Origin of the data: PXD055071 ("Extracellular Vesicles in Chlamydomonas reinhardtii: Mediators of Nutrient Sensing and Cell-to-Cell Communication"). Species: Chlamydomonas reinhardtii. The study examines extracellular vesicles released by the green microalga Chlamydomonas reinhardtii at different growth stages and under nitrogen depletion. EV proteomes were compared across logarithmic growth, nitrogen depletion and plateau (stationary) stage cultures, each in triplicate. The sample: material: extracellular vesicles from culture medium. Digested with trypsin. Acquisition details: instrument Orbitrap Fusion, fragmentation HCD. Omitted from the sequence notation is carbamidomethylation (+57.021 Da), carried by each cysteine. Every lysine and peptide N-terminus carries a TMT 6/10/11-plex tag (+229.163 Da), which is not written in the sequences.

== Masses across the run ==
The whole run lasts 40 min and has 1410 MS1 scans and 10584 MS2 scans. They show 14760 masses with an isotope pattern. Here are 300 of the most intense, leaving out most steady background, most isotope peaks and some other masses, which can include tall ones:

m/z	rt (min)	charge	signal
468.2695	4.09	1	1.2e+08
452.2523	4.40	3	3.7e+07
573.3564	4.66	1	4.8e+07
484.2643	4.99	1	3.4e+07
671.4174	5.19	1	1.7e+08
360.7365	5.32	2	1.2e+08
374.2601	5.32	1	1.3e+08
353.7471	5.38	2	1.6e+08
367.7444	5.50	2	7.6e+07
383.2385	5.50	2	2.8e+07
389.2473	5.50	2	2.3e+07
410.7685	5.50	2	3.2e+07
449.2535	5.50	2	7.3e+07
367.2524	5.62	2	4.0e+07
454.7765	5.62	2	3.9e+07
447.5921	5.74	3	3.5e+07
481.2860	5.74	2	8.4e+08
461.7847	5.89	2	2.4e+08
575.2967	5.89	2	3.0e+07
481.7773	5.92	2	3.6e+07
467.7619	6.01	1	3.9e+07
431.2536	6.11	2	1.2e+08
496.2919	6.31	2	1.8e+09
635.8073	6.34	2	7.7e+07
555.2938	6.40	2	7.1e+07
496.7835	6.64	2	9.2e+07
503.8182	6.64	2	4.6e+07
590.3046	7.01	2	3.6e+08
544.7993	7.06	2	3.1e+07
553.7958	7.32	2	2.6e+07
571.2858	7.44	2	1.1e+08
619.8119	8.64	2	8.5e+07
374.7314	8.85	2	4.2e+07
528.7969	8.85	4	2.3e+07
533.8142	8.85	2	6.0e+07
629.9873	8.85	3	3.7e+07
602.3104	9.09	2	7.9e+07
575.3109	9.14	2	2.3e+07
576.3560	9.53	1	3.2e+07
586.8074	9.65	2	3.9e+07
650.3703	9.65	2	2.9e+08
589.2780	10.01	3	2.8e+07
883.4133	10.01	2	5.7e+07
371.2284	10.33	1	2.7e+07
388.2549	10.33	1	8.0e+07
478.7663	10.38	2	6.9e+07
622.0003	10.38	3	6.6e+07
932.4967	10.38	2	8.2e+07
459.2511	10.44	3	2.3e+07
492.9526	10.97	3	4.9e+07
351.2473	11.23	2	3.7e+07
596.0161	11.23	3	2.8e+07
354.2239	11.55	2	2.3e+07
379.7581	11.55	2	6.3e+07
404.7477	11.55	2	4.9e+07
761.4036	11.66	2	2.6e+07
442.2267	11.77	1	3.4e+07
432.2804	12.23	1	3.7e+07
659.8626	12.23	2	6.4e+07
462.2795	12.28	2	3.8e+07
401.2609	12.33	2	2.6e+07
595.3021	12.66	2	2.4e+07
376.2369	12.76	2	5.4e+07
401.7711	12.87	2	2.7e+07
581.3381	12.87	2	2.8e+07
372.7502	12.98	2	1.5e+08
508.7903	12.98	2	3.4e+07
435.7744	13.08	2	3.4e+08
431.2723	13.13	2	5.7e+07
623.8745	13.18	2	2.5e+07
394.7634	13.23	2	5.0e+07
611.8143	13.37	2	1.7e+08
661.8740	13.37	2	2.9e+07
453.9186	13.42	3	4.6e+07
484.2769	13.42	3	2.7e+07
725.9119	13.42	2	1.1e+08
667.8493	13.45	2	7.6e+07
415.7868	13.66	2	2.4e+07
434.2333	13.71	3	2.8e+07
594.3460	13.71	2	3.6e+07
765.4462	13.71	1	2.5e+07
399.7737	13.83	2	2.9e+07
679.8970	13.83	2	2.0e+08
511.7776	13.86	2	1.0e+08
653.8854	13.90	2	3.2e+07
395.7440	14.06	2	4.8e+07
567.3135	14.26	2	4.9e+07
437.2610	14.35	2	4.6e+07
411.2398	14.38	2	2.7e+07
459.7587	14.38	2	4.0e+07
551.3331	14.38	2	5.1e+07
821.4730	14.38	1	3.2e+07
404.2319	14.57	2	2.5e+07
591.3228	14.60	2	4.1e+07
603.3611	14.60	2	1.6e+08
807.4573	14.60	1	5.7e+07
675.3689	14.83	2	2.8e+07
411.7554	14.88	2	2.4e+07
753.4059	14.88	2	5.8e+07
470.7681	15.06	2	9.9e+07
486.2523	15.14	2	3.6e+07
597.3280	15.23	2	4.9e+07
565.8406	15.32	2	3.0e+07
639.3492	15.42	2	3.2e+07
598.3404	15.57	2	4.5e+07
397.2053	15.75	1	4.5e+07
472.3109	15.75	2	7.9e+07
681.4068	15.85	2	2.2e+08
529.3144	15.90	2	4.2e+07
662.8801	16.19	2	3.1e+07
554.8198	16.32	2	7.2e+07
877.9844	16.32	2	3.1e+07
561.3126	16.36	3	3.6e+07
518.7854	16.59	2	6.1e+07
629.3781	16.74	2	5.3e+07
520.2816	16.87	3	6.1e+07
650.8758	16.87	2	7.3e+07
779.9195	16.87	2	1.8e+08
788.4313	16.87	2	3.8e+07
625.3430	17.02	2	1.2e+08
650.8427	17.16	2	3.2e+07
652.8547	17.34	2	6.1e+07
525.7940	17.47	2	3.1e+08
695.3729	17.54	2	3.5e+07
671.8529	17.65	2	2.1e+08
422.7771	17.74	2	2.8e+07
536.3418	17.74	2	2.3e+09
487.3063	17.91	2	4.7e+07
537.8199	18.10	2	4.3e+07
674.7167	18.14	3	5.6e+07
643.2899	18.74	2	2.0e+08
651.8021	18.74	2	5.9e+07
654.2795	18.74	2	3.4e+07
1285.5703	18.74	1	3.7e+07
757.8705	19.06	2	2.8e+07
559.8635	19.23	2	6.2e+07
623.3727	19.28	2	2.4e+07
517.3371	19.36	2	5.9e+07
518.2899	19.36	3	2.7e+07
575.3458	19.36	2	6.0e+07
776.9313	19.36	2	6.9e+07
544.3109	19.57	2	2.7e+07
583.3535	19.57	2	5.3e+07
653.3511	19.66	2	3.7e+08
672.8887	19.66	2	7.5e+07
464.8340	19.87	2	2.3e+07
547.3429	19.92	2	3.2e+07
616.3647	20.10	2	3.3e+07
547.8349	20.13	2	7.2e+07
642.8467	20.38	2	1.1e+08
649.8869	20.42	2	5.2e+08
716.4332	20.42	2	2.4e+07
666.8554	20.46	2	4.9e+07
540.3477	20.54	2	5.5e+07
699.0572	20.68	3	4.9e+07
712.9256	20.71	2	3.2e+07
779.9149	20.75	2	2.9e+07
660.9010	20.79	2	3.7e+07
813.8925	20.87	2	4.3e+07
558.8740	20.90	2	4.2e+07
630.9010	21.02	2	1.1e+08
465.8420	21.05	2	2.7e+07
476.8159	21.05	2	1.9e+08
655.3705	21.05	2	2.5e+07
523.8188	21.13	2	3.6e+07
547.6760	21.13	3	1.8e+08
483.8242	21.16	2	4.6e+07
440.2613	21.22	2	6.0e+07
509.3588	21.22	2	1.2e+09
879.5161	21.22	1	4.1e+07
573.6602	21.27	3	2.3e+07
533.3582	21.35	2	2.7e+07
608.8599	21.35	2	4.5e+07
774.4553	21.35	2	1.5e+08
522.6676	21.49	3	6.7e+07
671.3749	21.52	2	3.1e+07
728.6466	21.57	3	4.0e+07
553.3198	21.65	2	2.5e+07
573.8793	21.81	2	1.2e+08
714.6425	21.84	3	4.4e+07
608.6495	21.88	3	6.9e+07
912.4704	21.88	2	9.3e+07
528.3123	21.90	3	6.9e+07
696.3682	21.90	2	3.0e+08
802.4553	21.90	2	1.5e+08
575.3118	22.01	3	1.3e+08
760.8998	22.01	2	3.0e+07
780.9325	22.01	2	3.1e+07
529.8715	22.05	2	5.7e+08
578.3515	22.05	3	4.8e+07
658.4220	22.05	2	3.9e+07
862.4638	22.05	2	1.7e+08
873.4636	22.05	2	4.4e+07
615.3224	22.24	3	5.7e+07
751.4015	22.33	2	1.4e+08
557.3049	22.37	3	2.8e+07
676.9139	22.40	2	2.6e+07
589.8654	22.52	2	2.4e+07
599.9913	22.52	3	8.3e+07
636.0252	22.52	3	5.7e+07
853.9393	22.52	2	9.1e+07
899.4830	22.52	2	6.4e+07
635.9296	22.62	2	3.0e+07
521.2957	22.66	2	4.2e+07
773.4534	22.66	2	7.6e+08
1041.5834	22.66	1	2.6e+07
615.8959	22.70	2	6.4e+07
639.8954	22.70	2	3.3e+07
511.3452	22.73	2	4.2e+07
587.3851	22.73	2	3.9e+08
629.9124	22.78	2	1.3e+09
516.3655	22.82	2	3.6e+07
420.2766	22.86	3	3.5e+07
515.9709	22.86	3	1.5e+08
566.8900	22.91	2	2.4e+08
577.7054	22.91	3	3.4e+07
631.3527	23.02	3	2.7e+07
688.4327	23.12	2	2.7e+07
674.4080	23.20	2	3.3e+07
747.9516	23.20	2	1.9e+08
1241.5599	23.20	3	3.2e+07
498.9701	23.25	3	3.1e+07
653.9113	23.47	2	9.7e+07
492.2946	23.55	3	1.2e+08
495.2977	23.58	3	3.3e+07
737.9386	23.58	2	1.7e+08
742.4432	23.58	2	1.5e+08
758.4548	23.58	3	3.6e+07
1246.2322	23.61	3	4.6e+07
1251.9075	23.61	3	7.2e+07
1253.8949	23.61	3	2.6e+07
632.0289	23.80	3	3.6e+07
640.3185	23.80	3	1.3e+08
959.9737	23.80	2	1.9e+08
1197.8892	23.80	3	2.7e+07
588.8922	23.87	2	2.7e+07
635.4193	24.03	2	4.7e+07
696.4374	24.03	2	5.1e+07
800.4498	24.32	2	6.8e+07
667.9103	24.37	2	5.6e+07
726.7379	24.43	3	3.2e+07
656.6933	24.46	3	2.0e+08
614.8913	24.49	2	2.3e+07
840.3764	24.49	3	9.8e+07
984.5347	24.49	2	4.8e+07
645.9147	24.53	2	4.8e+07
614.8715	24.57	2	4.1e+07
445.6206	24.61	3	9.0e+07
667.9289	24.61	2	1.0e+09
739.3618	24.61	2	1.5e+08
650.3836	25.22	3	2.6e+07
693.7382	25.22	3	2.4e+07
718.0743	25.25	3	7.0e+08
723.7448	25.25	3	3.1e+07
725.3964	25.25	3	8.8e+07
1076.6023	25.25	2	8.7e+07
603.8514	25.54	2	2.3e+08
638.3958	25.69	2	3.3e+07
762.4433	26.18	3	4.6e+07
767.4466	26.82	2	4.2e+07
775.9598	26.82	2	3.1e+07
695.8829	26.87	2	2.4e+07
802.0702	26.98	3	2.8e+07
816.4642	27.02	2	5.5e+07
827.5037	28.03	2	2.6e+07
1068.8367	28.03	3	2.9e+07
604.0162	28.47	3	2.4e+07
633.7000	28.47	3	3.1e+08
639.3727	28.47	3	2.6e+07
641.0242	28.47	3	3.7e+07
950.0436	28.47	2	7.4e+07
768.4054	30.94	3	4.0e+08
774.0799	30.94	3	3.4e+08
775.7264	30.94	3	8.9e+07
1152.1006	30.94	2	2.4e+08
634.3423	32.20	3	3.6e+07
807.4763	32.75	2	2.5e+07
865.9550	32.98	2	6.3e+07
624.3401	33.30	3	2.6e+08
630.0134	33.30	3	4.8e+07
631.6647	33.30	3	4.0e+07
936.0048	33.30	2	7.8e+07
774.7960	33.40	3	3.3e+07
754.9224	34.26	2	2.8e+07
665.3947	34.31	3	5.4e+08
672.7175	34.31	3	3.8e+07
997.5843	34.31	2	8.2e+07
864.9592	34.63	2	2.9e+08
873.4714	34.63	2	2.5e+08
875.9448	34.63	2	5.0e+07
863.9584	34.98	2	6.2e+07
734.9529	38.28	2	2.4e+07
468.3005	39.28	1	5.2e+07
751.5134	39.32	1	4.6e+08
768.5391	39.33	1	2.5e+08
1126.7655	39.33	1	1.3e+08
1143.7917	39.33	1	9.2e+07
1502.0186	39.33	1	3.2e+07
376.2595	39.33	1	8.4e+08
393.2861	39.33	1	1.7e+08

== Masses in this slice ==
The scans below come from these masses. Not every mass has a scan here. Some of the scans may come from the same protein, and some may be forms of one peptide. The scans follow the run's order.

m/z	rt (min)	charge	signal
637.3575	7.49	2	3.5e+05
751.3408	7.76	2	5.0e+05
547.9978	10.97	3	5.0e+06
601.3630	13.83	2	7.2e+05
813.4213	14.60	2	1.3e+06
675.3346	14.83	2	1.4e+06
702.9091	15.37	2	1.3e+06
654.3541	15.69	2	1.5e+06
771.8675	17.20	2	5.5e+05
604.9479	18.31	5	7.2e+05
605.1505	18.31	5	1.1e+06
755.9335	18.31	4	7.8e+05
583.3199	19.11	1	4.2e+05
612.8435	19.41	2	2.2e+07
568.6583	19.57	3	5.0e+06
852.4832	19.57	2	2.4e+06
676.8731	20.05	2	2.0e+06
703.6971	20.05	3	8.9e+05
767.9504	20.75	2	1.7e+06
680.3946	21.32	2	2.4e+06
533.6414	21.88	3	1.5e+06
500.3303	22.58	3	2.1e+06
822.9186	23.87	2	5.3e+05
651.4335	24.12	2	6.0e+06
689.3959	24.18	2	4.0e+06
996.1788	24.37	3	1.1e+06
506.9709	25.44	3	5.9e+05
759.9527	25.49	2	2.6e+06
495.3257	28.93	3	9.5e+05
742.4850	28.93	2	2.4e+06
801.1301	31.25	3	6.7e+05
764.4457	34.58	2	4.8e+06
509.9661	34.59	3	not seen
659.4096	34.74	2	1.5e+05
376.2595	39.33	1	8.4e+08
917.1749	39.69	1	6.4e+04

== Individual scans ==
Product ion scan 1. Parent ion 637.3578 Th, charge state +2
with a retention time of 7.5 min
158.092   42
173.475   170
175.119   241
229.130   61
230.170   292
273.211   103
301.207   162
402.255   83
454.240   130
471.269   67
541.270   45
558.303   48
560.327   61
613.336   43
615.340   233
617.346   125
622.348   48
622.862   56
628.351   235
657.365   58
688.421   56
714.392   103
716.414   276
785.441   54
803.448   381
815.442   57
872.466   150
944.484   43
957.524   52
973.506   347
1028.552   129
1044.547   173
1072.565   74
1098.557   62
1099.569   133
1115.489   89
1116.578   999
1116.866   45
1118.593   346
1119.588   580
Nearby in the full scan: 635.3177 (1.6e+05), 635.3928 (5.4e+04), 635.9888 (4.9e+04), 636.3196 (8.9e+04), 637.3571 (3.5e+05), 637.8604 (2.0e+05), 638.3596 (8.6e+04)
Peptide candidates:
* ATGTGVSPGAAR	very high, 99%
Matched peaks:
158.092	y1-NH3
175.119	y1
229.130	y2-NH3
230.170	whole tag
273.211	a1
301.207	b1
402.255	b2
454.240	y5-NH3
471.269	y5
541.270	y6-NH3
558.303	y6
560.327	b4
617.346	b5
628.351	precursor-H2O++
657.365	y7
688.421	a6
714.392	y8
716.414	b6
785.441	b7-H2O
803.448	b7
815.442	y9
872.466	y10
957.524	b9
973.506	y11
1028.552	b10

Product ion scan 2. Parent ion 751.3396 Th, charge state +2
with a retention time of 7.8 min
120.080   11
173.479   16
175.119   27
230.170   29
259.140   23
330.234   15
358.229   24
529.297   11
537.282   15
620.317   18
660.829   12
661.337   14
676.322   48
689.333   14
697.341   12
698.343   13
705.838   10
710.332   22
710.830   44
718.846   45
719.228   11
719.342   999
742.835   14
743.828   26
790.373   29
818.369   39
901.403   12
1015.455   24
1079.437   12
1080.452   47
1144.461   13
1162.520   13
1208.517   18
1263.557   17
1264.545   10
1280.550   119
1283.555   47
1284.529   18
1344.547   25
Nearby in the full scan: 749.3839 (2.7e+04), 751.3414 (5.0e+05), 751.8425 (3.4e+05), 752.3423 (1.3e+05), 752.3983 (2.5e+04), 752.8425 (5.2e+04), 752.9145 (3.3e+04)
Peptide candidates:
* QGNCEM(+15.99)GGFTR	high, 90%
Matched peaks:
120.080	F immonium
175.119	y1
230.170	whole tag
259.140	y2-NH3
330.234	a1
358.229	b1
529.297	b3
537.282	y5
620.317	y6-CH4SO
661.337	a4
689.333	b4
719.342	precursor-CH4SO++
742.835	precursor-NH3++
790.373	a5
818.369	b5
901.403	b6-CH4SO
1015.455	b8-CH4SO
1079.437	b8
1080.452	y10-CH4SO
1144.461	y10
1162.520	b9-CH4SO
1208.517	b9-H2O

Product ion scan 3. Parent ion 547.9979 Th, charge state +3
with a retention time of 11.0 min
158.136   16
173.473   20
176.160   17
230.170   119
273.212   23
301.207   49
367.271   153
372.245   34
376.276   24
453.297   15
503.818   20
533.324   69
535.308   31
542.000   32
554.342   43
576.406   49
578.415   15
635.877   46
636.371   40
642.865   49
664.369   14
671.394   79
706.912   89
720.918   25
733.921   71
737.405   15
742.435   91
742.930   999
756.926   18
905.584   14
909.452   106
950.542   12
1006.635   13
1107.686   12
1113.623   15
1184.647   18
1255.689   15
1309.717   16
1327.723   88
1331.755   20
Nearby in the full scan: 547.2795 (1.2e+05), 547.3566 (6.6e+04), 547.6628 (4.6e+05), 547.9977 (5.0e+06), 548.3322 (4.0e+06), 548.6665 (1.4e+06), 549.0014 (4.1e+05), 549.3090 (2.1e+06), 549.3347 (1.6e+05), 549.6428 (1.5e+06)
Peptide candidates:
* AAYTTGDKK	very high, 99%
Matched peaks:
230.170	whole tag
273.212	a1
301.207	b1
367.271	y2++
372.245	b2
376.276	y1
453.297	y4++
503.818	y5++
535.308	b3
542.000	precursor-H2O+++
554.342	y6++
635.877	y7++
671.394	y8++
737.405	b5
905.584	y4
909.452	b7
1006.635	y5
1107.686	y6

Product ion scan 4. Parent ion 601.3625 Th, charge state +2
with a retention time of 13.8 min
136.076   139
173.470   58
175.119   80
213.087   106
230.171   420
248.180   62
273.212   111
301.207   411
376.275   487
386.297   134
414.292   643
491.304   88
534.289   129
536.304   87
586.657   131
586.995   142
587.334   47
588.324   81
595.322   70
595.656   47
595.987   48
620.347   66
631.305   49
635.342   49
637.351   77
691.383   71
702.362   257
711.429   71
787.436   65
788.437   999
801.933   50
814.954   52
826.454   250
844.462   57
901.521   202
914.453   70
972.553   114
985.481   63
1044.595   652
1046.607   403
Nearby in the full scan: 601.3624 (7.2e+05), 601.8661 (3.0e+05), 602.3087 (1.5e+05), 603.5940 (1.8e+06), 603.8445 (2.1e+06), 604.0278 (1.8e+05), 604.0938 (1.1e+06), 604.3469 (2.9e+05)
Peptide candidates:
* AIPAEDK	very high, 98%
Matched peaks:
230.171	whole tag
273.212	a1
301.207	b1
376.275	y1
386.297	a2
414.292	b2
491.304	y2
620.347	y3
691.383	y4
711.429	b5
788.437	y5
826.454	b6
901.521	y6

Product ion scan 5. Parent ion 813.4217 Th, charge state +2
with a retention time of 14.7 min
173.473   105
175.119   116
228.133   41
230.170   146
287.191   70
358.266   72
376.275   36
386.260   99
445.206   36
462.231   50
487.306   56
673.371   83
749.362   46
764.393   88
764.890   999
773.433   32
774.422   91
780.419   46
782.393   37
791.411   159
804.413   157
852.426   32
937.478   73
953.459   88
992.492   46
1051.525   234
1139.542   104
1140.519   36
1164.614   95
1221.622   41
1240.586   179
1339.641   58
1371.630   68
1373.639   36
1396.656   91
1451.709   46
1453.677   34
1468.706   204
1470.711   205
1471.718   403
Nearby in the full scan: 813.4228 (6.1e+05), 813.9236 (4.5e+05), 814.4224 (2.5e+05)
Peptide candidates:
* GVTGETYNIGTER	very high, 99%
Matched peaks:
175.119	y1
230.170	whole tag
287.191	b1
358.266	a2
386.260	b2
445.206	y4-NH3
462.231	y4
487.306	b3
673.371	b5
774.422	b6
804.413	precursor-H2O++
852.426	y7
937.478	b7
953.459	y8
1051.525	b8
1139.542	y10
1164.614	b9
1221.622	b10
1240.586	y11
1339.641	y12
1451.709	b12

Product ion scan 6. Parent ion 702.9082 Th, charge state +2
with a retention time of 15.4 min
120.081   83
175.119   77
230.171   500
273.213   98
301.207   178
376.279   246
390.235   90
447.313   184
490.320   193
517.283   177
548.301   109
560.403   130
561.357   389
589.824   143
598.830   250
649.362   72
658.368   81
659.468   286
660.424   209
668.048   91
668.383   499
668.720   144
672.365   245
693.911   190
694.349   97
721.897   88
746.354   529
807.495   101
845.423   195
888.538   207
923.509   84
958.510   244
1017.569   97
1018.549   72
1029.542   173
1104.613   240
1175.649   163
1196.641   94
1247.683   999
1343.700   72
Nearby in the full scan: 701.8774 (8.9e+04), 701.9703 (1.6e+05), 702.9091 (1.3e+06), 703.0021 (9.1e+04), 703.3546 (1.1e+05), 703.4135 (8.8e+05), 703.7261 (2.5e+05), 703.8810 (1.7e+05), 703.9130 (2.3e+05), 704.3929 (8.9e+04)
Peptide candidates:
* ASEGGDVLAK	very high, 99%
Matched peaks:
230.171	whole tag
273.213	a1
301.207	b1
376.279	y1
447.313	y2
517.283	b3
560.403	y3
659.468	y4
693.911	precursor-H2O++
746.354	b6
845.423	b7
888.538	y7
958.510	b8
1017.569	y8
1029.542	b9
1104.613	y9

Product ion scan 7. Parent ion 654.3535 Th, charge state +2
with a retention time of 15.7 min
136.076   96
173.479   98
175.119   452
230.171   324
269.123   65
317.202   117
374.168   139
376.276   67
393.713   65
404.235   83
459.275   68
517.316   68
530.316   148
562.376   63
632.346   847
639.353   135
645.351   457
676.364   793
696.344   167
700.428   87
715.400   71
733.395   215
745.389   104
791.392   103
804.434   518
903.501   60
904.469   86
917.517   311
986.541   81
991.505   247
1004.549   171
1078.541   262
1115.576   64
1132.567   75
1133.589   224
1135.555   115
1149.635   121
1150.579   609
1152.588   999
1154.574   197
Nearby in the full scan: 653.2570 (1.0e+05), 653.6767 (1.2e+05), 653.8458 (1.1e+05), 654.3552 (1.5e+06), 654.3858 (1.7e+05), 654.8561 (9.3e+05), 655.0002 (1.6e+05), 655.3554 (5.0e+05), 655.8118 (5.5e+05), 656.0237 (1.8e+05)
Peptide candidates:
* SSLDTALSER	very high, 99%
Matched peaks:
175.119	y1
230.171	whole tag
317.202	b1
374.168	y3-NH3
404.235	b2
517.316	b3
632.346	b4
645.351	precursor-H2O++
676.364	y6
733.395	b5
791.392	y7
804.434	b6
904.469	y8
917.517	b7
986.541	b8-H2O
991.505	y9
1004.549	b8
1115.576	b9-H2O
1133.589	b9

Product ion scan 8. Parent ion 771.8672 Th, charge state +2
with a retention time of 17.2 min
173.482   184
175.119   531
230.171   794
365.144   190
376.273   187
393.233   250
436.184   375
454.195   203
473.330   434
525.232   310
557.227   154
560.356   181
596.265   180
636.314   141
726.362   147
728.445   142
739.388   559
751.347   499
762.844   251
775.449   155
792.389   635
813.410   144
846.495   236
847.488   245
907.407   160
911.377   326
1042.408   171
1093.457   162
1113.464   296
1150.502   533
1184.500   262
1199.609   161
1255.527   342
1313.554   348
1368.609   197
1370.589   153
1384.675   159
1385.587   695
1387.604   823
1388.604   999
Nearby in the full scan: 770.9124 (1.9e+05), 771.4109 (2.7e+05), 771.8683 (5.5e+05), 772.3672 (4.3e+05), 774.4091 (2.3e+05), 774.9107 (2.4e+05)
Peptide candidates:
* YGGEDCMAAAIR	very high, 99%
Matched peaks:
175.119	y1
230.171	whole tag
393.233	b1
636.314	b4
751.347	b5
792.389	y7
907.407	y8
911.377	b6
1042.408	b7
1093.457	y10
1113.464	b8
1150.502	y11
1184.500	b9
1255.527	b10
1368.609	b11

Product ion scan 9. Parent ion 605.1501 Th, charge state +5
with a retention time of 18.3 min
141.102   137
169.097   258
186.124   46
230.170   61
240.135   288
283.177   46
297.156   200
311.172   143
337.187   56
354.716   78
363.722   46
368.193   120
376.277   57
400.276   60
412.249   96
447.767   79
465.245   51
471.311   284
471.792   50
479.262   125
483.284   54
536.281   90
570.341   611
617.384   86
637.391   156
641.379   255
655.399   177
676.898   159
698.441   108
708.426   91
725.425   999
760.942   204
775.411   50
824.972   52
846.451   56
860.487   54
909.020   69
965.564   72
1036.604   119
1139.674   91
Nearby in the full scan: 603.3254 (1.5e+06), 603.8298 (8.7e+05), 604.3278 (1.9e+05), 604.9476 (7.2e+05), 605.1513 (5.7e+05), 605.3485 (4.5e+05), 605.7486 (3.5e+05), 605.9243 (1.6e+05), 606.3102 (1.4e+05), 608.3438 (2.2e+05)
Peptide candidates:
* VAAPSAPAAAPAPAQAPAAAPTPARPGSK with an M+1 precursor	very high, 99%
Matched peaks:
141.102	int AP-CO
169.097	int AP
230.170	whole tag
240.135	int AAP
297.156	int PAQ
311.172	int APAA
337.187	int APAP
368.193	int APAQ
376.277	y1
400.276	b2
465.245	int PAPAQ
471.311	b3
479.262	int PAAAPA
536.281	int PAPAQA
570.341	y9++
617.384	y4
637.391	b5-H2O
641.379	y11++
655.399	b5
676.898	y12++
708.426	b6-H2O
725.425	y13++
760.942	y14++
824.972	y15++
860.487	y16++
909.020	y17++
965.564	b9
1036.604	b10
1139.674	y9

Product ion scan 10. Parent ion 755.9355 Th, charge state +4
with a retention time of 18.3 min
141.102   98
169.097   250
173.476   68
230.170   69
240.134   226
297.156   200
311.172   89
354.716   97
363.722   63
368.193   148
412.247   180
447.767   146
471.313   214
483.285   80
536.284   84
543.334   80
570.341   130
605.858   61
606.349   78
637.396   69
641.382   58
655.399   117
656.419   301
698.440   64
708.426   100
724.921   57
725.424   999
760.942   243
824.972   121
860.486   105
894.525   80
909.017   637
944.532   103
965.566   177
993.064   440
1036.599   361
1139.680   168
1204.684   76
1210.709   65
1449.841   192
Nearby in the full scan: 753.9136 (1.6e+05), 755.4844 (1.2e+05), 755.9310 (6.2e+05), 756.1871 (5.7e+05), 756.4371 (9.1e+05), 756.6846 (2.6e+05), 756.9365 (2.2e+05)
Peptide candidates:
* VAAPSAPAAAPAPAQAPAAAPTPARPGSK	very high, 99%
Matched peaks:
141.102	int AP-CO
169.097	int AP
230.170	whole tag
240.134	int AAP
297.156	int PAQ
311.172	int APAA
368.193	int APAQ
471.313	b3
536.284	int PAPAQA
570.341	y9++
605.858	y10++
606.349	y17+++
637.396	b5-H2O
641.382	y11++
655.399	b5
708.426	b6-H2O
725.424	y13++
760.942	y14++
824.972	y15++
860.486	y16++
894.525	b8
909.017	y17++
944.532	y18++
965.566	b9
993.064	y19++
1036.599	b10
1139.680	y9
1204.684	b12
1210.709	y10
1449.841	y13

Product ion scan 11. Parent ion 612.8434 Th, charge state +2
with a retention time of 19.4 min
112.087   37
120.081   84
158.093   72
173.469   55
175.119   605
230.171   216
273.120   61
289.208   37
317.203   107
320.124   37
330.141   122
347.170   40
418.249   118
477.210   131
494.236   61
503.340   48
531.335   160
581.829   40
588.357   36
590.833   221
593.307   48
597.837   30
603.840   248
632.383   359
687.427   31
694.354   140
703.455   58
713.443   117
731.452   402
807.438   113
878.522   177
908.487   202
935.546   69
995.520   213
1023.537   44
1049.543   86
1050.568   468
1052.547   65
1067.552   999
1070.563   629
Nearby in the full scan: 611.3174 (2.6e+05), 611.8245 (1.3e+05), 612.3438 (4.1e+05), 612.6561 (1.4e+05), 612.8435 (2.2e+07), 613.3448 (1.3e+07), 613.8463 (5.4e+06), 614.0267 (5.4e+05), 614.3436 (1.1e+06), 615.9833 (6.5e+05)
Peptide candidates:
* STITVFGDR	very high, 99%
Matched peaks:
112.087	R-NH3 immonium
120.081	F immonium
158.093	y1-NH3
175.119	y1
230.171	whole tag
273.120	y2-NH3
289.208	a1
317.203	b1
320.124	int FGD
330.141	y3-NH3
347.170	y3
418.249	b2
477.210	y4-NH3
494.236	y4
503.340	a3
531.335	b3
593.307	y5
603.840	precursor-H2O++
632.383	b4
694.354	y6
703.455	a5
713.443	b5-H2O
731.452	b5
807.438	y7
878.522	b6
908.487	y8
935.546	b7
1050.568	b8

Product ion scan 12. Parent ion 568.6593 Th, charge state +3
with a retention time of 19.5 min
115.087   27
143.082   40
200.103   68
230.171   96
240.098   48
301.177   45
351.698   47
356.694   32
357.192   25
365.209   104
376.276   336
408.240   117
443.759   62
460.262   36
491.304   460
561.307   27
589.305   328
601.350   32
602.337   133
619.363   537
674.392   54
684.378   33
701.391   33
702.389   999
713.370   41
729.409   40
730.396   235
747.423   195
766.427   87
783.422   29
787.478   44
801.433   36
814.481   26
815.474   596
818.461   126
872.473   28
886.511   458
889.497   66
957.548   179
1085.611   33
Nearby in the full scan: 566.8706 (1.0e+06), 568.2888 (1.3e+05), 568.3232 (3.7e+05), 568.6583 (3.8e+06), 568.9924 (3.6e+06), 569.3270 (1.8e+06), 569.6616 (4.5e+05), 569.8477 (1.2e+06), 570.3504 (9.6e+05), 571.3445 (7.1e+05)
Peptide candidates:
* TEELLAAQQDK	very high, 99%
Matched peaks:
115.087	int AA-CO
143.082	int AA
200.103	int AQ
230.171	whole tag
301.177	y3-H2O++
365.209	y4-H2O++
376.276	y1
460.262	b2
491.304	y2
561.307	a3
589.305	b3
601.350	y3-H2O
602.337	y3-NH3
619.363	y3
674.392	a4
684.378	b4-H2O
702.389	b4
729.409	y4-H2O
730.396	y4-NH3
747.423	y4
787.478	a5
801.433	y5-NH3
815.474	b5
818.461	y5
872.473	y6-NH3
886.511	b6
889.497	y6
957.548	b7
1085.611	b8

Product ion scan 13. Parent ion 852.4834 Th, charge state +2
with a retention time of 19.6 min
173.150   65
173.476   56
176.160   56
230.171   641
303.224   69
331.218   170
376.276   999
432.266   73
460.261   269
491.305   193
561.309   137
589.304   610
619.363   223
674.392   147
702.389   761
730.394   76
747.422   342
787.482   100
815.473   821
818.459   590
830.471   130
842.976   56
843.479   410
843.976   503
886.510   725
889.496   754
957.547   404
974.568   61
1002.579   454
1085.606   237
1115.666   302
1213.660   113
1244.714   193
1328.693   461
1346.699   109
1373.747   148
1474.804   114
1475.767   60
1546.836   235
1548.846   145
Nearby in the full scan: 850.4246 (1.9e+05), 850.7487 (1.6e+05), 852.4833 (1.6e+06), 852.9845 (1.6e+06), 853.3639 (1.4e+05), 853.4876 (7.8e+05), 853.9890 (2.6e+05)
Same neutral mass as scan 12, at another charge and at about the same time. Shared peaks include that scan's b7, b8, y1, y2, y3, y4, y5 and y6.
Peptide candidates:
* TEELLAAQQDK	very high, 99%
Matched peaks:
230.171	whole tag
303.224	a1
331.218	b1
376.276	y1
432.266	a2
460.261	b2
491.305	y2
561.309	a3
589.304	b3
619.363	y3
674.392	a4
702.389	b4
730.394	y4-NH3
747.422	y4
787.482	a5
815.473	b5
818.459	y5
843.479	precursor-H2O++
843.976	precursor-NH3++
886.510	b6
889.496	y6
957.547	b7
1002.579	y7
1085.606	b8
1115.666	y8
1213.660	b9
1244.714	y9
1328.693	b10
1373.747	y10

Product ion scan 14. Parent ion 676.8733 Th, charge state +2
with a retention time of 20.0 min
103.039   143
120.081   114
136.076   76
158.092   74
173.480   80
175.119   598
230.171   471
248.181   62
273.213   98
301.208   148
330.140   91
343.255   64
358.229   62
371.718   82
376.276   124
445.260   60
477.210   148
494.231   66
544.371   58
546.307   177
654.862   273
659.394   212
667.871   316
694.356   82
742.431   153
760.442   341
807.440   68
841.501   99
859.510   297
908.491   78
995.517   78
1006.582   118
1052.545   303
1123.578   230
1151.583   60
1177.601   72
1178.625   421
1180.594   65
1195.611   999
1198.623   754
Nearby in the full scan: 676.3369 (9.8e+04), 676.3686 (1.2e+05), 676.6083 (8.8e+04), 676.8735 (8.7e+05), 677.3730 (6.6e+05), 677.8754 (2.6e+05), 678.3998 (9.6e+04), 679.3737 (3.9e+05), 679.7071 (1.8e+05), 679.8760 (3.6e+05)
Against scan 11, this peptide measures about 128.06 Da heavier. Shared peaks include that scan's y1, y4, y6, y7 and y8. Moved by the same mass: that scan's b1 to 445.260 (b3 here), b2 to 546.307 (b4 here), b3 to 659.394 (b5 here), b4 to 760.442 (b6 here), b5 to 859.510 (b7 here).
Peptide candidates:
* AGSTITVFGDR	very high, 99%
Matched peaks:
120.081	F immonium
158.092	y1-NH3
175.119	y1
230.171	whole tag
273.213	a1
301.208	b1
330.140	y3-NH3
358.229	b2
445.260	b3
477.210	y4-NH3
494.231	y4
546.307	b4
659.394	b5
667.871	precursor-H2O++
694.356	y6
742.431	b6-H2O
760.442	b6
807.440	y7
841.501	b7-H2O
859.510	b7
908.491	y8
995.517	y9
1006.582	b8
1052.545	y10
1178.625	b10

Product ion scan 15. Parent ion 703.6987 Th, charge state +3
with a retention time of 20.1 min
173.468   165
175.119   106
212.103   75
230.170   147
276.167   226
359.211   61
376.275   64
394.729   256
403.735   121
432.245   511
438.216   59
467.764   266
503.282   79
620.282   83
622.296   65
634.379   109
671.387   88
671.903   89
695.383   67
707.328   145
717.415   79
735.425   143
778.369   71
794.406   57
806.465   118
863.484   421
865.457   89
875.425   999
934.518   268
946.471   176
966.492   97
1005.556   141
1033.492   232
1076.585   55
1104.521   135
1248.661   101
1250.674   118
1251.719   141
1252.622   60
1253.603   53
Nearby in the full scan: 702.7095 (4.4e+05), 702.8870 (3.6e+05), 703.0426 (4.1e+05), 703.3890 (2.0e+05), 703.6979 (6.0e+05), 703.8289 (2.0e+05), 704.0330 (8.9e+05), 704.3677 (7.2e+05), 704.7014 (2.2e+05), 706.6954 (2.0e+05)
Peptide candidates:
* SLGFTAGAAASAPASAASDTR	very high, 99%
Matched peaks:
175.119	y1
230.170	whole tag
276.167	y2
438.216	y9++
634.379	b4
707.328	y7
717.415	b5-H2O
735.425	b5
778.369	y8
806.465	b6
863.484	b7
875.425	y9
934.518	b8
946.471	y10
1005.556	b9
1033.492	y11
1076.585	b10
1104.521	y12

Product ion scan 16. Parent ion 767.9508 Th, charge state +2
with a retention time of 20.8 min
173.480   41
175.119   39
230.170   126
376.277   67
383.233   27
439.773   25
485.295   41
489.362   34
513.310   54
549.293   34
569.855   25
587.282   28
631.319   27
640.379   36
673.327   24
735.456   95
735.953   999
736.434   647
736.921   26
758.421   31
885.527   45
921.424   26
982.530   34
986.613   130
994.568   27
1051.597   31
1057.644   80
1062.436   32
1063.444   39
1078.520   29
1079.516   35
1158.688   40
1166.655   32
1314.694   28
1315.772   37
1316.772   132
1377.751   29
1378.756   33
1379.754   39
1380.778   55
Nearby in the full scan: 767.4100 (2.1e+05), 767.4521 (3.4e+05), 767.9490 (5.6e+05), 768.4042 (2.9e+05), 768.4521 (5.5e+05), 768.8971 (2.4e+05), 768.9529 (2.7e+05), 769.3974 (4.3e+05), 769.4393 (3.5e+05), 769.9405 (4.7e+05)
Peptide candidates:
* M(+15.99)TAPLSAELK	moderate, 80%
Matched peaks:
230.170	whole tag
376.277	y1
485.295	y7-NH3++
489.362	y2
549.293	b3
735.953	precursor-CH4SO++
986.613	y7
1057.644	y8
1158.688	y9

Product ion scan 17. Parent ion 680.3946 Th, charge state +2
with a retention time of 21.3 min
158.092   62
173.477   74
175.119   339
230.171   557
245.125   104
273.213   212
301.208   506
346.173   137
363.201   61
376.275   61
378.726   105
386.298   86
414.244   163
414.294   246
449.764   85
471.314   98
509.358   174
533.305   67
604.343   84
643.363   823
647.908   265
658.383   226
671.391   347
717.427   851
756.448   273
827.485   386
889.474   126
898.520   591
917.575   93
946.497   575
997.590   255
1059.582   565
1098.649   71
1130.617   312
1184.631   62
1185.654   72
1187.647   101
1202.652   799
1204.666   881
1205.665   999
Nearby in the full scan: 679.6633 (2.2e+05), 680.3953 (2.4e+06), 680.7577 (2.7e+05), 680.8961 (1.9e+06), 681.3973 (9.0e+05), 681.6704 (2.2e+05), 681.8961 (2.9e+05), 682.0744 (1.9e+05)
Peptide candidates:
* ALGGDLAAVTSR	very high, 99%
Matched peaks:
158.092	y1-NH3
175.119	y1
230.171	whole tag
245.125	y2-NH3
273.213	a1
301.208	b1
346.173	y3-NH3
363.201	y3
386.298	a2
414.294	b2
471.314	b3
533.305	y5
604.343	y6
643.363	b5
671.391	precursor-H2O++
717.427	y7
756.448	b6
827.485	b7
889.474	y9
898.520	b8
946.497	y10
997.590	b9
1059.582	y11

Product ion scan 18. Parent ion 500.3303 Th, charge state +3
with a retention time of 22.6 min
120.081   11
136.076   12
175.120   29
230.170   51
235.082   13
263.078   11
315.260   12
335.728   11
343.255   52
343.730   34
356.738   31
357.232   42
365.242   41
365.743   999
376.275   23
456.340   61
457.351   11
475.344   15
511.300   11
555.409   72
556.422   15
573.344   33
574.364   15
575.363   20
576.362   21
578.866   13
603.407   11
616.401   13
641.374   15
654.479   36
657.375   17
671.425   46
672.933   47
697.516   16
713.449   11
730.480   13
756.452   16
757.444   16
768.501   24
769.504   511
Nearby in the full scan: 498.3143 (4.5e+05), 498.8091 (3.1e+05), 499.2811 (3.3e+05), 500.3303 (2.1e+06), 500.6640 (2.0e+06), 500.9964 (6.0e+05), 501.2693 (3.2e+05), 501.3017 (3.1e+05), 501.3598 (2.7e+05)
Peptide candidates:
* LLVVDPTKR	very high, 99%
Matched peaks:
175.120	y1
230.170	whole tag
315.260	a1
343.255	b1
356.738	y4-H2O++
357.232	y4-NH3++
365.743	y4++
456.340	b2
555.409	b3
578.866	y8++
616.401	y3-NH3
654.479	b4
713.449	y4-NH3
730.480	y4
769.504	b5

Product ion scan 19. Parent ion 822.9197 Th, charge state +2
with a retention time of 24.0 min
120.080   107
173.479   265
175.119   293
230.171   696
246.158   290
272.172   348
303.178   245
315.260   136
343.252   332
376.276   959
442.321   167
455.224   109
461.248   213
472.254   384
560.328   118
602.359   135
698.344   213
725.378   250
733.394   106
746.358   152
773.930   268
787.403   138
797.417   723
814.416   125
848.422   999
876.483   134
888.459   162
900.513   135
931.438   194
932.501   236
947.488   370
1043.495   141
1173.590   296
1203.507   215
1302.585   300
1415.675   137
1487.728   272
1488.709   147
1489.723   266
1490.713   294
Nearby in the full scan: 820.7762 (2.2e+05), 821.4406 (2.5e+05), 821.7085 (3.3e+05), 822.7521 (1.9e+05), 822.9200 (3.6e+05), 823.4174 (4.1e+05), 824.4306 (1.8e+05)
Peptide candidates:
* LVCMDVPEPEAR	very high, 99%
Matched peaks:
175.119	y1
230.171	whole tag
246.158	y2
315.260	a1
343.252	b1
442.321	b2
455.224	y4-NH3
472.254	y4
602.359	b3
698.344	y6
733.394	b4
797.417	y7
814.416	precursor-NH3++
848.422	b5
947.488	b6
1043.495	y9
1173.590	b8
1203.507	y10
1302.585	y11

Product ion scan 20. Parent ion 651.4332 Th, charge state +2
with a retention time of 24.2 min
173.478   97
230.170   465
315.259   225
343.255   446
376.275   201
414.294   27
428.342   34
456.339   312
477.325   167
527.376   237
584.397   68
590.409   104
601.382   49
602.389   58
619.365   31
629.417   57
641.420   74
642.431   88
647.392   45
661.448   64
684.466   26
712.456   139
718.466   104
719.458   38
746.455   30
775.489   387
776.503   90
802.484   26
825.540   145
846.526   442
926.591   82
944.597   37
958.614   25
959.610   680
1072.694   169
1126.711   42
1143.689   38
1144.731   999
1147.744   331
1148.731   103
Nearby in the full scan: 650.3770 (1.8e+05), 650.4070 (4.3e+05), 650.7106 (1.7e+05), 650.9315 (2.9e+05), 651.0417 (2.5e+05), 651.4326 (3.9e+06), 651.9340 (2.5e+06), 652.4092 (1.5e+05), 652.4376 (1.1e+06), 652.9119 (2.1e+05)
Peptide candidates:
* ILAGGALTK	very high, 99%
Matched peaks:
230.170	whole tag
315.259	a1
343.255	b1
376.275	y1
428.342	a2
456.339	b2
477.325	y2
527.376	b3
584.397	b4
590.409	y3
641.420	b5
642.431	precursor-H2O++
661.448	y4
684.466	a6
712.456	b6
718.466	y5
775.489	y6
825.540	b7
846.526	y7
926.591	b8
959.610	y8

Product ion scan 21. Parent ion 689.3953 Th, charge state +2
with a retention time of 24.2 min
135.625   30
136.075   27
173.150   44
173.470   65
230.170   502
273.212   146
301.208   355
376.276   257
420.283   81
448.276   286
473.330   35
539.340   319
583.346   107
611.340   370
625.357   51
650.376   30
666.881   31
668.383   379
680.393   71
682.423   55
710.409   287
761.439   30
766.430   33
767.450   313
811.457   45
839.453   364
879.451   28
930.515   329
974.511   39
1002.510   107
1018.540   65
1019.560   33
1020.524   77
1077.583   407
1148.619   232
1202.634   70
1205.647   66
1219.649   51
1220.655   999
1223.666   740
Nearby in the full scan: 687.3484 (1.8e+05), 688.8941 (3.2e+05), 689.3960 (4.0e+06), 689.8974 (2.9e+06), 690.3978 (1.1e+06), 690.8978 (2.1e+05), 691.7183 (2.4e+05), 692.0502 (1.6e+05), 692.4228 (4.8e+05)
Peptide candidates:
* AFYVEYK	very high, 99%
Matched peaks:
136.075	Y immonium
230.170	whole tag
273.212	a1
301.208	b1
376.276	y1
420.283	a2
448.276	b2
539.340	y2
583.346	a3
611.340	b3
650.376	y3-H2O
668.383	y3
680.393	precursor-H2O++
710.409	b4
767.450	y4
811.457	a5
839.453	b5
930.515	y5
1002.510	b6
1077.583	y6

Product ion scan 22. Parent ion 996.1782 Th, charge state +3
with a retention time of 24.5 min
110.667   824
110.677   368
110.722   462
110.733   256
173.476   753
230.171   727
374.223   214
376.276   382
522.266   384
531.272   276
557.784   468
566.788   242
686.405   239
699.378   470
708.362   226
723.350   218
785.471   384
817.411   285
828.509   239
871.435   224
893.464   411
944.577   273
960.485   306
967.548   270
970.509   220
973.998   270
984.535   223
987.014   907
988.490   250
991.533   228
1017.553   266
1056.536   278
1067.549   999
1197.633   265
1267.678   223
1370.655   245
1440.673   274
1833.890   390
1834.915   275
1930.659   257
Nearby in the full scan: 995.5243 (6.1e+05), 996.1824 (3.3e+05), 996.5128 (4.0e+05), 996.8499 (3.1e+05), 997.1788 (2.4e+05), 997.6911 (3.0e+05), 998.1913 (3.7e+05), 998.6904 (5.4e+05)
Peptide candidates:
* SLGETDQTASTIIASSQPVGDAPVEQR	low, 60%
Matched peaks:
230.171	whole tag
699.378	y6
871.435	y8
960.485	b7
970.509	y9
1067.549	y10

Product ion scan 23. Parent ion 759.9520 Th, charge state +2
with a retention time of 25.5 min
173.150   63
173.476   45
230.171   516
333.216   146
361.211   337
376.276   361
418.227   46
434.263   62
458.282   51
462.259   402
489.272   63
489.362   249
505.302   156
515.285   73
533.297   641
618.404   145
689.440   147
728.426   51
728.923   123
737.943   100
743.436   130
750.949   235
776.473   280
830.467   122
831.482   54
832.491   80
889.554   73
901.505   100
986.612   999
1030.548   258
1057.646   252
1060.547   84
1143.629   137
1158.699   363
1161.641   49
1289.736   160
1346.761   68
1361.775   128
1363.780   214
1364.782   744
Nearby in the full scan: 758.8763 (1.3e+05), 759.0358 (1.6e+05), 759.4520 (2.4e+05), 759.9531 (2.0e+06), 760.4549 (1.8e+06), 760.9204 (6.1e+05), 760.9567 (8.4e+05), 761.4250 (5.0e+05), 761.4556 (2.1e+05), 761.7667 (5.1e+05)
Peptide candidates:
* MTAPLSAELK	very high, 99%
Matched peaks:
230.171	whole tag
333.216	a1
361.211	b1
376.276	y1
434.263	a2
462.259	b2
489.362	y2
505.302	a3
515.285	b3-H2O
533.297	b3
618.404	y3
689.440	y4
743.436	b5
750.949	precursor-H2O++
776.473	y5
830.467	b6
889.554	y6
901.505	b7
986.612	y7
1030.548	b8
1057.646	y8
1143.629	b9
1158.699	y9

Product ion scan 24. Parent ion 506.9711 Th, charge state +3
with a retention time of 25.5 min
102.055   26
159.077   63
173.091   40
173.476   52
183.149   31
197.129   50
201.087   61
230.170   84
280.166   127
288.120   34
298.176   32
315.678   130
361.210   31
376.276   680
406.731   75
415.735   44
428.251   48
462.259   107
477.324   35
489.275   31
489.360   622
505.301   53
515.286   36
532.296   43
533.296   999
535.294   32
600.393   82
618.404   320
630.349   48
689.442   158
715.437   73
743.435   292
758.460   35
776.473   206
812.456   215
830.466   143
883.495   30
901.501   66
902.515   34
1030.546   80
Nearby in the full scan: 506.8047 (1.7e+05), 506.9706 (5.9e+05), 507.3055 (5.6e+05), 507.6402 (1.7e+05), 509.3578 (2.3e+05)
Same neutral mass as scan 23, at another charge and at about the same time. The peaks in common include scan 23's b6, b7, b8, y1, y2, y3, y4 and y5.
Peptide candidates:
* MTAPLSAELK	very high, 99%
Matched peaks:
102.055	E immonium
159.077	int SA
173.091	int TA
201.087	int AE
230.170	whole tag
280.166	int PLS-H2O
288.120	int SAE
298.176	int PLS
361.210	b1
376.276	y1
462.259	b2
489.360	y2
505.301	a3
515.286	b3-H2O
533.296	b3
600.393	y3-H2O
618.404	y3
630.349	b4
689.442	y4
715.437	a5
743.435	b5
758.460	y5-H2O
776.473	y5
812.456	b6-H2O
830.466	b6
883.495	b7-H2O
901.501	b7
1030.546	b8

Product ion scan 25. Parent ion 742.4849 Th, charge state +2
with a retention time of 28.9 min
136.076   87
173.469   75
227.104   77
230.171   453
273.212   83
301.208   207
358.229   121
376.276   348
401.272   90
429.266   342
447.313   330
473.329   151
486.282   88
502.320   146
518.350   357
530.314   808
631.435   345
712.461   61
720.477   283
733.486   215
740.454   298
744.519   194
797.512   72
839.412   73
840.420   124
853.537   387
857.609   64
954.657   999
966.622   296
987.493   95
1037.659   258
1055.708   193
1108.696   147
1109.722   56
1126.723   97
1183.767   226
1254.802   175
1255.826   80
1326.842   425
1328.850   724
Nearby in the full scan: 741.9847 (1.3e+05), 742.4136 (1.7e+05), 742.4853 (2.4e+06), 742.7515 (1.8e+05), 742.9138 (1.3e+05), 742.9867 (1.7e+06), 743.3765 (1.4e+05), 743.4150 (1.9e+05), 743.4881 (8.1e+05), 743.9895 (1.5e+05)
Peptide candidates:
* AGATPLLLAAK	very high, 99%
Matched peaks:
230.171	whole tag
273.212	a1
301.208	b1
358.229	b2
376.276	y1
401.272	a3
429.266	b3
447.313	y2
502.320	a4
518.350	y3
530.314	b4
631.435	y4
712.461	a6
733.486	precursor-H2O++
740.454	b6
744.519	y5
853.537	b7
857.609	y6
954.657	y7
966.622	b8
1037.659	b9
1055.708	y8
1108.696	b10
1109.722	y9-NH3
1183.767	y10

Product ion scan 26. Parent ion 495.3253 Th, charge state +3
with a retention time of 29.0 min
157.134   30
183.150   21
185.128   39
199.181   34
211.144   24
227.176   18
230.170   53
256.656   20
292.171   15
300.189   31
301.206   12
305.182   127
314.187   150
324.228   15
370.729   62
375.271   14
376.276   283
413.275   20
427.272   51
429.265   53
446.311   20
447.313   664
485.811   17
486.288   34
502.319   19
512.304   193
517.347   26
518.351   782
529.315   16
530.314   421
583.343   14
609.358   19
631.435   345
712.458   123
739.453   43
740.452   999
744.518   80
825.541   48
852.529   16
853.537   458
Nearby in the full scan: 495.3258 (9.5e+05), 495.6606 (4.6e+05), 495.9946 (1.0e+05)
The same neutral mass as scan 25, at another charge and at about the same time. The peaks in common include that scan's b4, b6, b7, y1, y2, y3, y4 and y5.
Peptide candidates:
* AGATPLLLAAK	very high, 99%
Matched peaks:
157.134	int LA-CO
183.150	int PL-CO
185.128	int LA
199.181	int LL-CO
211.144	int PL
227.176	int LL
230.170	whole tag
301.206	b1
324.228	int PLL
376.276	y1
429.265	b3
447.313	y2
502.319	a4
512.304	b4-H2O
518.351	y3
530.314	b4
609.358	b5-H2O
631.435	y4
712.458	a6
740.452	b6
744.518	y5
825.541	a7
853.537	b7

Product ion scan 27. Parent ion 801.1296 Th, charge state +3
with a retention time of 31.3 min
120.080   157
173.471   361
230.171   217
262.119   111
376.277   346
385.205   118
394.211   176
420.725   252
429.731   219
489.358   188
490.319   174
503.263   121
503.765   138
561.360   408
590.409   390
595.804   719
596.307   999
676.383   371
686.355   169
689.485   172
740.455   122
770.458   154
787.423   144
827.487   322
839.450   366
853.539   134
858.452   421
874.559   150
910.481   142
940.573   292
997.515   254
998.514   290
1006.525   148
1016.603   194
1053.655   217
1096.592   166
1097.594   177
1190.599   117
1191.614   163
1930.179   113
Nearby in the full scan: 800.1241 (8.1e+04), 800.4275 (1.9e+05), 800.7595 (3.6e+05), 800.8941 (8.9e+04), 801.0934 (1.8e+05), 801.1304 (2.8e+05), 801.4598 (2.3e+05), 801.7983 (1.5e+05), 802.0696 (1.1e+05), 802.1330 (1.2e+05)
Peptide candidates:
* LLGEQGLLGSSDQGQVTLK	very high, 99%
Matched peaks:
230.171	whole tag
376.277	y1
489.358	y2
590.409	y3
689.485	y4
770.458	b5
827.487	b6
874.559	y6
940.573	b7
1053.655	b8

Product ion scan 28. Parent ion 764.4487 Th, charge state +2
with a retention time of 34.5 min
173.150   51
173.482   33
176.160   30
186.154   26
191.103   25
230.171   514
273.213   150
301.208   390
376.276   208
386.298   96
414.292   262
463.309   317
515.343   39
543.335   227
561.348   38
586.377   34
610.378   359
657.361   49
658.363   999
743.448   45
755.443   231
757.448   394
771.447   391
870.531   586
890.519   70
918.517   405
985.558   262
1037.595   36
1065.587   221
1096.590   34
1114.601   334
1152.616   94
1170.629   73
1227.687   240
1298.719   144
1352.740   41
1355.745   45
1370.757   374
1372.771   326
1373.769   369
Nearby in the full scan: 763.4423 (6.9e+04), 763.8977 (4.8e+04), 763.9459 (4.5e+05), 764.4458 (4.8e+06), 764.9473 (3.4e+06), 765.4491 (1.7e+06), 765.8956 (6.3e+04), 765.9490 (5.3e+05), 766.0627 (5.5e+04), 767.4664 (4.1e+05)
Peptide candidates:
* AIEDLFFSK	very high, 99%
Matched peaks:
230.171	whole tag
273.213	a1
301.208	b1
376.276	y1
386.298	a2
414.292	b2
463.309	y2
515.343	a3
543.335	b3
610.378	y3
658.363	b4
743.448	a5
755.443	precursor-H2O++
757.448	y4
771.447	b5
870.531	y5
890.519	a6
918.517	b6
985.558	y6
1037.595	a7
1065.587	b7
1096.590	y7-H2O
1114.601	y7
1152.616	b8
1227.687	y8

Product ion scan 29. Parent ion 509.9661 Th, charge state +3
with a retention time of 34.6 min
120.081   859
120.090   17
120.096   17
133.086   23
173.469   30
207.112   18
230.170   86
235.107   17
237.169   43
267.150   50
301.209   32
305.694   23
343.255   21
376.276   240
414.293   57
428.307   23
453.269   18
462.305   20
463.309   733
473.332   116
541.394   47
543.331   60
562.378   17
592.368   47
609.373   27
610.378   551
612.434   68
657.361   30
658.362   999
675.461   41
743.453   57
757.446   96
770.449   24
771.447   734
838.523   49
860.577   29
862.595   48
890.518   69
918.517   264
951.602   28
The same neutral mass as scan 28, at another charge and at about the same time. Shared peaks include scan 28's b3, b4, b5, b6, y1, y2, y3 and y4.
Peptide candidates:
* AIEDLFFSK	very high, 99%
Matched peaks:
120.081	F immonium
207.112	int FS-CO
230.170	whole tag
235.107	int FS
301.209	b1
305.694	y3++
376.276	y1
414.293	b2
463.309	y2
543.331	b3
592.368	y3-H2O
610.378	y3
658.362	b4
743.453	a5
757.446	y4
771.447	b5
890.518	a6
918.517	b6

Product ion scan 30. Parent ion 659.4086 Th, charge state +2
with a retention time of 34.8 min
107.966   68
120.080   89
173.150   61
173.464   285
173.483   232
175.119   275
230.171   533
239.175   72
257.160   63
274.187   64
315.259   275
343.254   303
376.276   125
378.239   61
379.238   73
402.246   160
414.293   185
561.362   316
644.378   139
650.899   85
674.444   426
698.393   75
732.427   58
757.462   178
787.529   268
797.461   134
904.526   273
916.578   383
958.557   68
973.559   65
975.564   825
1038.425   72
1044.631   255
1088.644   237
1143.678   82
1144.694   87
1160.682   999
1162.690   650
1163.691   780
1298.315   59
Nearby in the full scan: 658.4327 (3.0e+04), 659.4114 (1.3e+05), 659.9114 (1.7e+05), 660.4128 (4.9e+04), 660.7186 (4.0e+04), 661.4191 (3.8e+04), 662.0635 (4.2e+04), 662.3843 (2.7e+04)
Peptide candidates:
* IAFILEQVR	very high, 99%
Matched peaks:
120.080	F immonium
175.119	y1
230.171	whole tag
257.160	y2-NH3
274.187	y2
315.259	a1
343.254	b1
402.246	y3
414.293	b2
561.362	b3
644.378	y5
650.899	precursor-NH3++
674.444	b4
757.462	y6
787.529	b5
904.526	y7
916.578	b6
975.564	y8
1044.631	b7

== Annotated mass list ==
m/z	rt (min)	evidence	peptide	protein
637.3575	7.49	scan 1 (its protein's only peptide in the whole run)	ATGTGVSPGAAR	Uncharacterized protein (A0A2K3CRN3) (rests on one peptide)
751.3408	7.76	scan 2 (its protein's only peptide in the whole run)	QGNCEM(+15.99)GGFTR	Uncharacterized protein (A0A2K3E6U0) (rests on one peptide)
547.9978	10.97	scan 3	AAYTTGDKK	Uncharacterized protein (A8HPF4)
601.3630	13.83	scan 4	AIPAEDK	PCI domain-containing protein (A0A2K3CYU3)
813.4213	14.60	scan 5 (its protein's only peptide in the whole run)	GVTGETYNIGTER	NAD(P)-binding domain-containing protein (A0A2K3E0N9) (rests on one peptide)
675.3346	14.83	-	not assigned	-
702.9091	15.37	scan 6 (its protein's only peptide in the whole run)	ASEGGDVLAK	CCAAT-binding factor domain-containing protein (A0A2K3DBU2) (rests on one peptide)
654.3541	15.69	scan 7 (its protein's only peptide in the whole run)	SSLDTALSER	TmcB/TmcC TPR repeats domain-containing protein (A0A2K3E4X8) (rests on one peptide)
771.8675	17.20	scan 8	YGGEDCMAAAIR	Chitinase (A0A2K3E4S5)
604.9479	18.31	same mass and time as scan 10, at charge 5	VAAPSAPAAAPAPAQAPAAAPTPARPGSK	Gliding motility related CaM kinase (Q6V8K6)
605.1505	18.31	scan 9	VAAPSAPAAAPAPAQAPAAAPTPARPGSK with an M+1 precursor	Gliding motility related CaM kinase (Q6V8K6)
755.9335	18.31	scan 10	VAAPSAPAAAPAPAQAPAAAPTPARPGSK	Gliding motility related CaM kinase (Q6V8K6)
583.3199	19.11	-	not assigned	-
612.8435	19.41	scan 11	STITVFGDR	Uncharacterized protein (A8IMR9)
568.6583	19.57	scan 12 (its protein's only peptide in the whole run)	TEELLAAQQDK	CoA carboxyltransferase N-terminal domain-containing protein (A0A2K3D1L8) (rests on one peptide)
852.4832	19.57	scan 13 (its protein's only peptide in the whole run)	TEELLAAQQDK	CoA carboxyltransferase N-terminal domain-containing protein (A0A2K3D1L8) (rests on one peptide)
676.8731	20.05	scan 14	AGSTITVFGDR	Uncharacterized protein (A8IMR9)
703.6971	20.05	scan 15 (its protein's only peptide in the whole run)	SLGFTAGAAASAPASAASDTR	SRCR domain-containing protein (A0A2K3DT68) (rests on one peptide)
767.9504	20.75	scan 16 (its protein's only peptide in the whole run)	M(+15.99)TAPLSAELK (uncertain)	Uncharacterized protein (A8HMG7), if the peptide is right (rests on one peptide)
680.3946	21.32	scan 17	ALGGDLAAVTSR	Chitinase (A0A2K3E4S5)
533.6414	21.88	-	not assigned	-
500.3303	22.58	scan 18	LLVVDPTKR	Gliding motility related CaM kinase (Q6V8K6)
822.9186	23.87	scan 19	LVCMDVPEPEAR	Chitinase (A0A2K3E4S5)
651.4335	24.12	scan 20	ILAGGALTK	Uncharacterized protein (A8HPF4)
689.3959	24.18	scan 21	AFYVEYK	Uncharacterized protein (A8IMR9)
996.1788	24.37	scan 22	SLGETDQTASTIIASSQPVGDAPVEQR (uncertain)	Chitinase (A0A2K3E4S5), if the peptide is right
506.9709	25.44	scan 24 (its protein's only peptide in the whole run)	MTAPLSAELK	Uncharacterized protein (A8HMG7) (rests on one peptide)
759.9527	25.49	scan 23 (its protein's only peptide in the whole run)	MTAPLSAELK	Uncharacterized protein (A8HMG7) (rests on one peptide)
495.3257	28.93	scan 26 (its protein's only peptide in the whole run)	AGATPLLLAAK	Uncharacterized protein (A0A2K3CS38) (rests on one peptide)
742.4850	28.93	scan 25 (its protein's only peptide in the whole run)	AGATPLLLAAK	Uncharacterized protein (A0A2K3CS38) (rests on one peptide)
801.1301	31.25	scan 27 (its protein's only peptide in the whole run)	LLGEQGLLGSSDQGQVTLK	Uncharacterized protein (A0A2K3DUQ0) (rests on one peptide)
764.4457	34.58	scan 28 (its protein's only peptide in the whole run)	AIEDLFFSK	Uncharacterized protein (A0A2K3E3K1) (rests on one peptide)
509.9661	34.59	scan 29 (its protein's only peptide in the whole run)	AIEDLFFSK	Uncharacterized protein (A0A2K3E3K1) (rests on one peptide)
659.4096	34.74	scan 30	IAFILEQVR	PCI domain-containing protein (A0A2K3CYU3)
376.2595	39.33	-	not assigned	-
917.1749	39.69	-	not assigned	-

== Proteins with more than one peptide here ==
- Scans 3 and 20: 2 peptides of Uncharacterized protein (CHLRE_01g013700v5, A8HPF4). These scans cover residues 62-70 and 225-233 of its 280 residues.
- Scans 4 and 30: 2 peptides of PCI domain-containing protein (CHLRE_14g632775v5, A0A2K3CYU3). These scans cover residues 121-127 and 192-200 of its 494 residues.
- Scans 8, 17 and 19: 3 peptides of Chitinase (CHLRE_01g002787v5, A0A2K3E4S5). These scans cover residues 1194-1205, 1273-1284 and 2603-2614 of its 4346 residues. Scan 22 may belong here too.
- Scans 9, 10 and 18: 2 peptides of Gliding motility related CaM kinase (CHLRE_16g665364v5, Q6V8K6). These scans cover residues 147-175 and 430-438 of its 465 residues.
- Scans 11, 14 and 21: 3 peptides of Uncharacterized protein (CHLRE_06g307750v5, A8IMR9). These scans cover residues 22-32 and 278-284 of its 323 residues.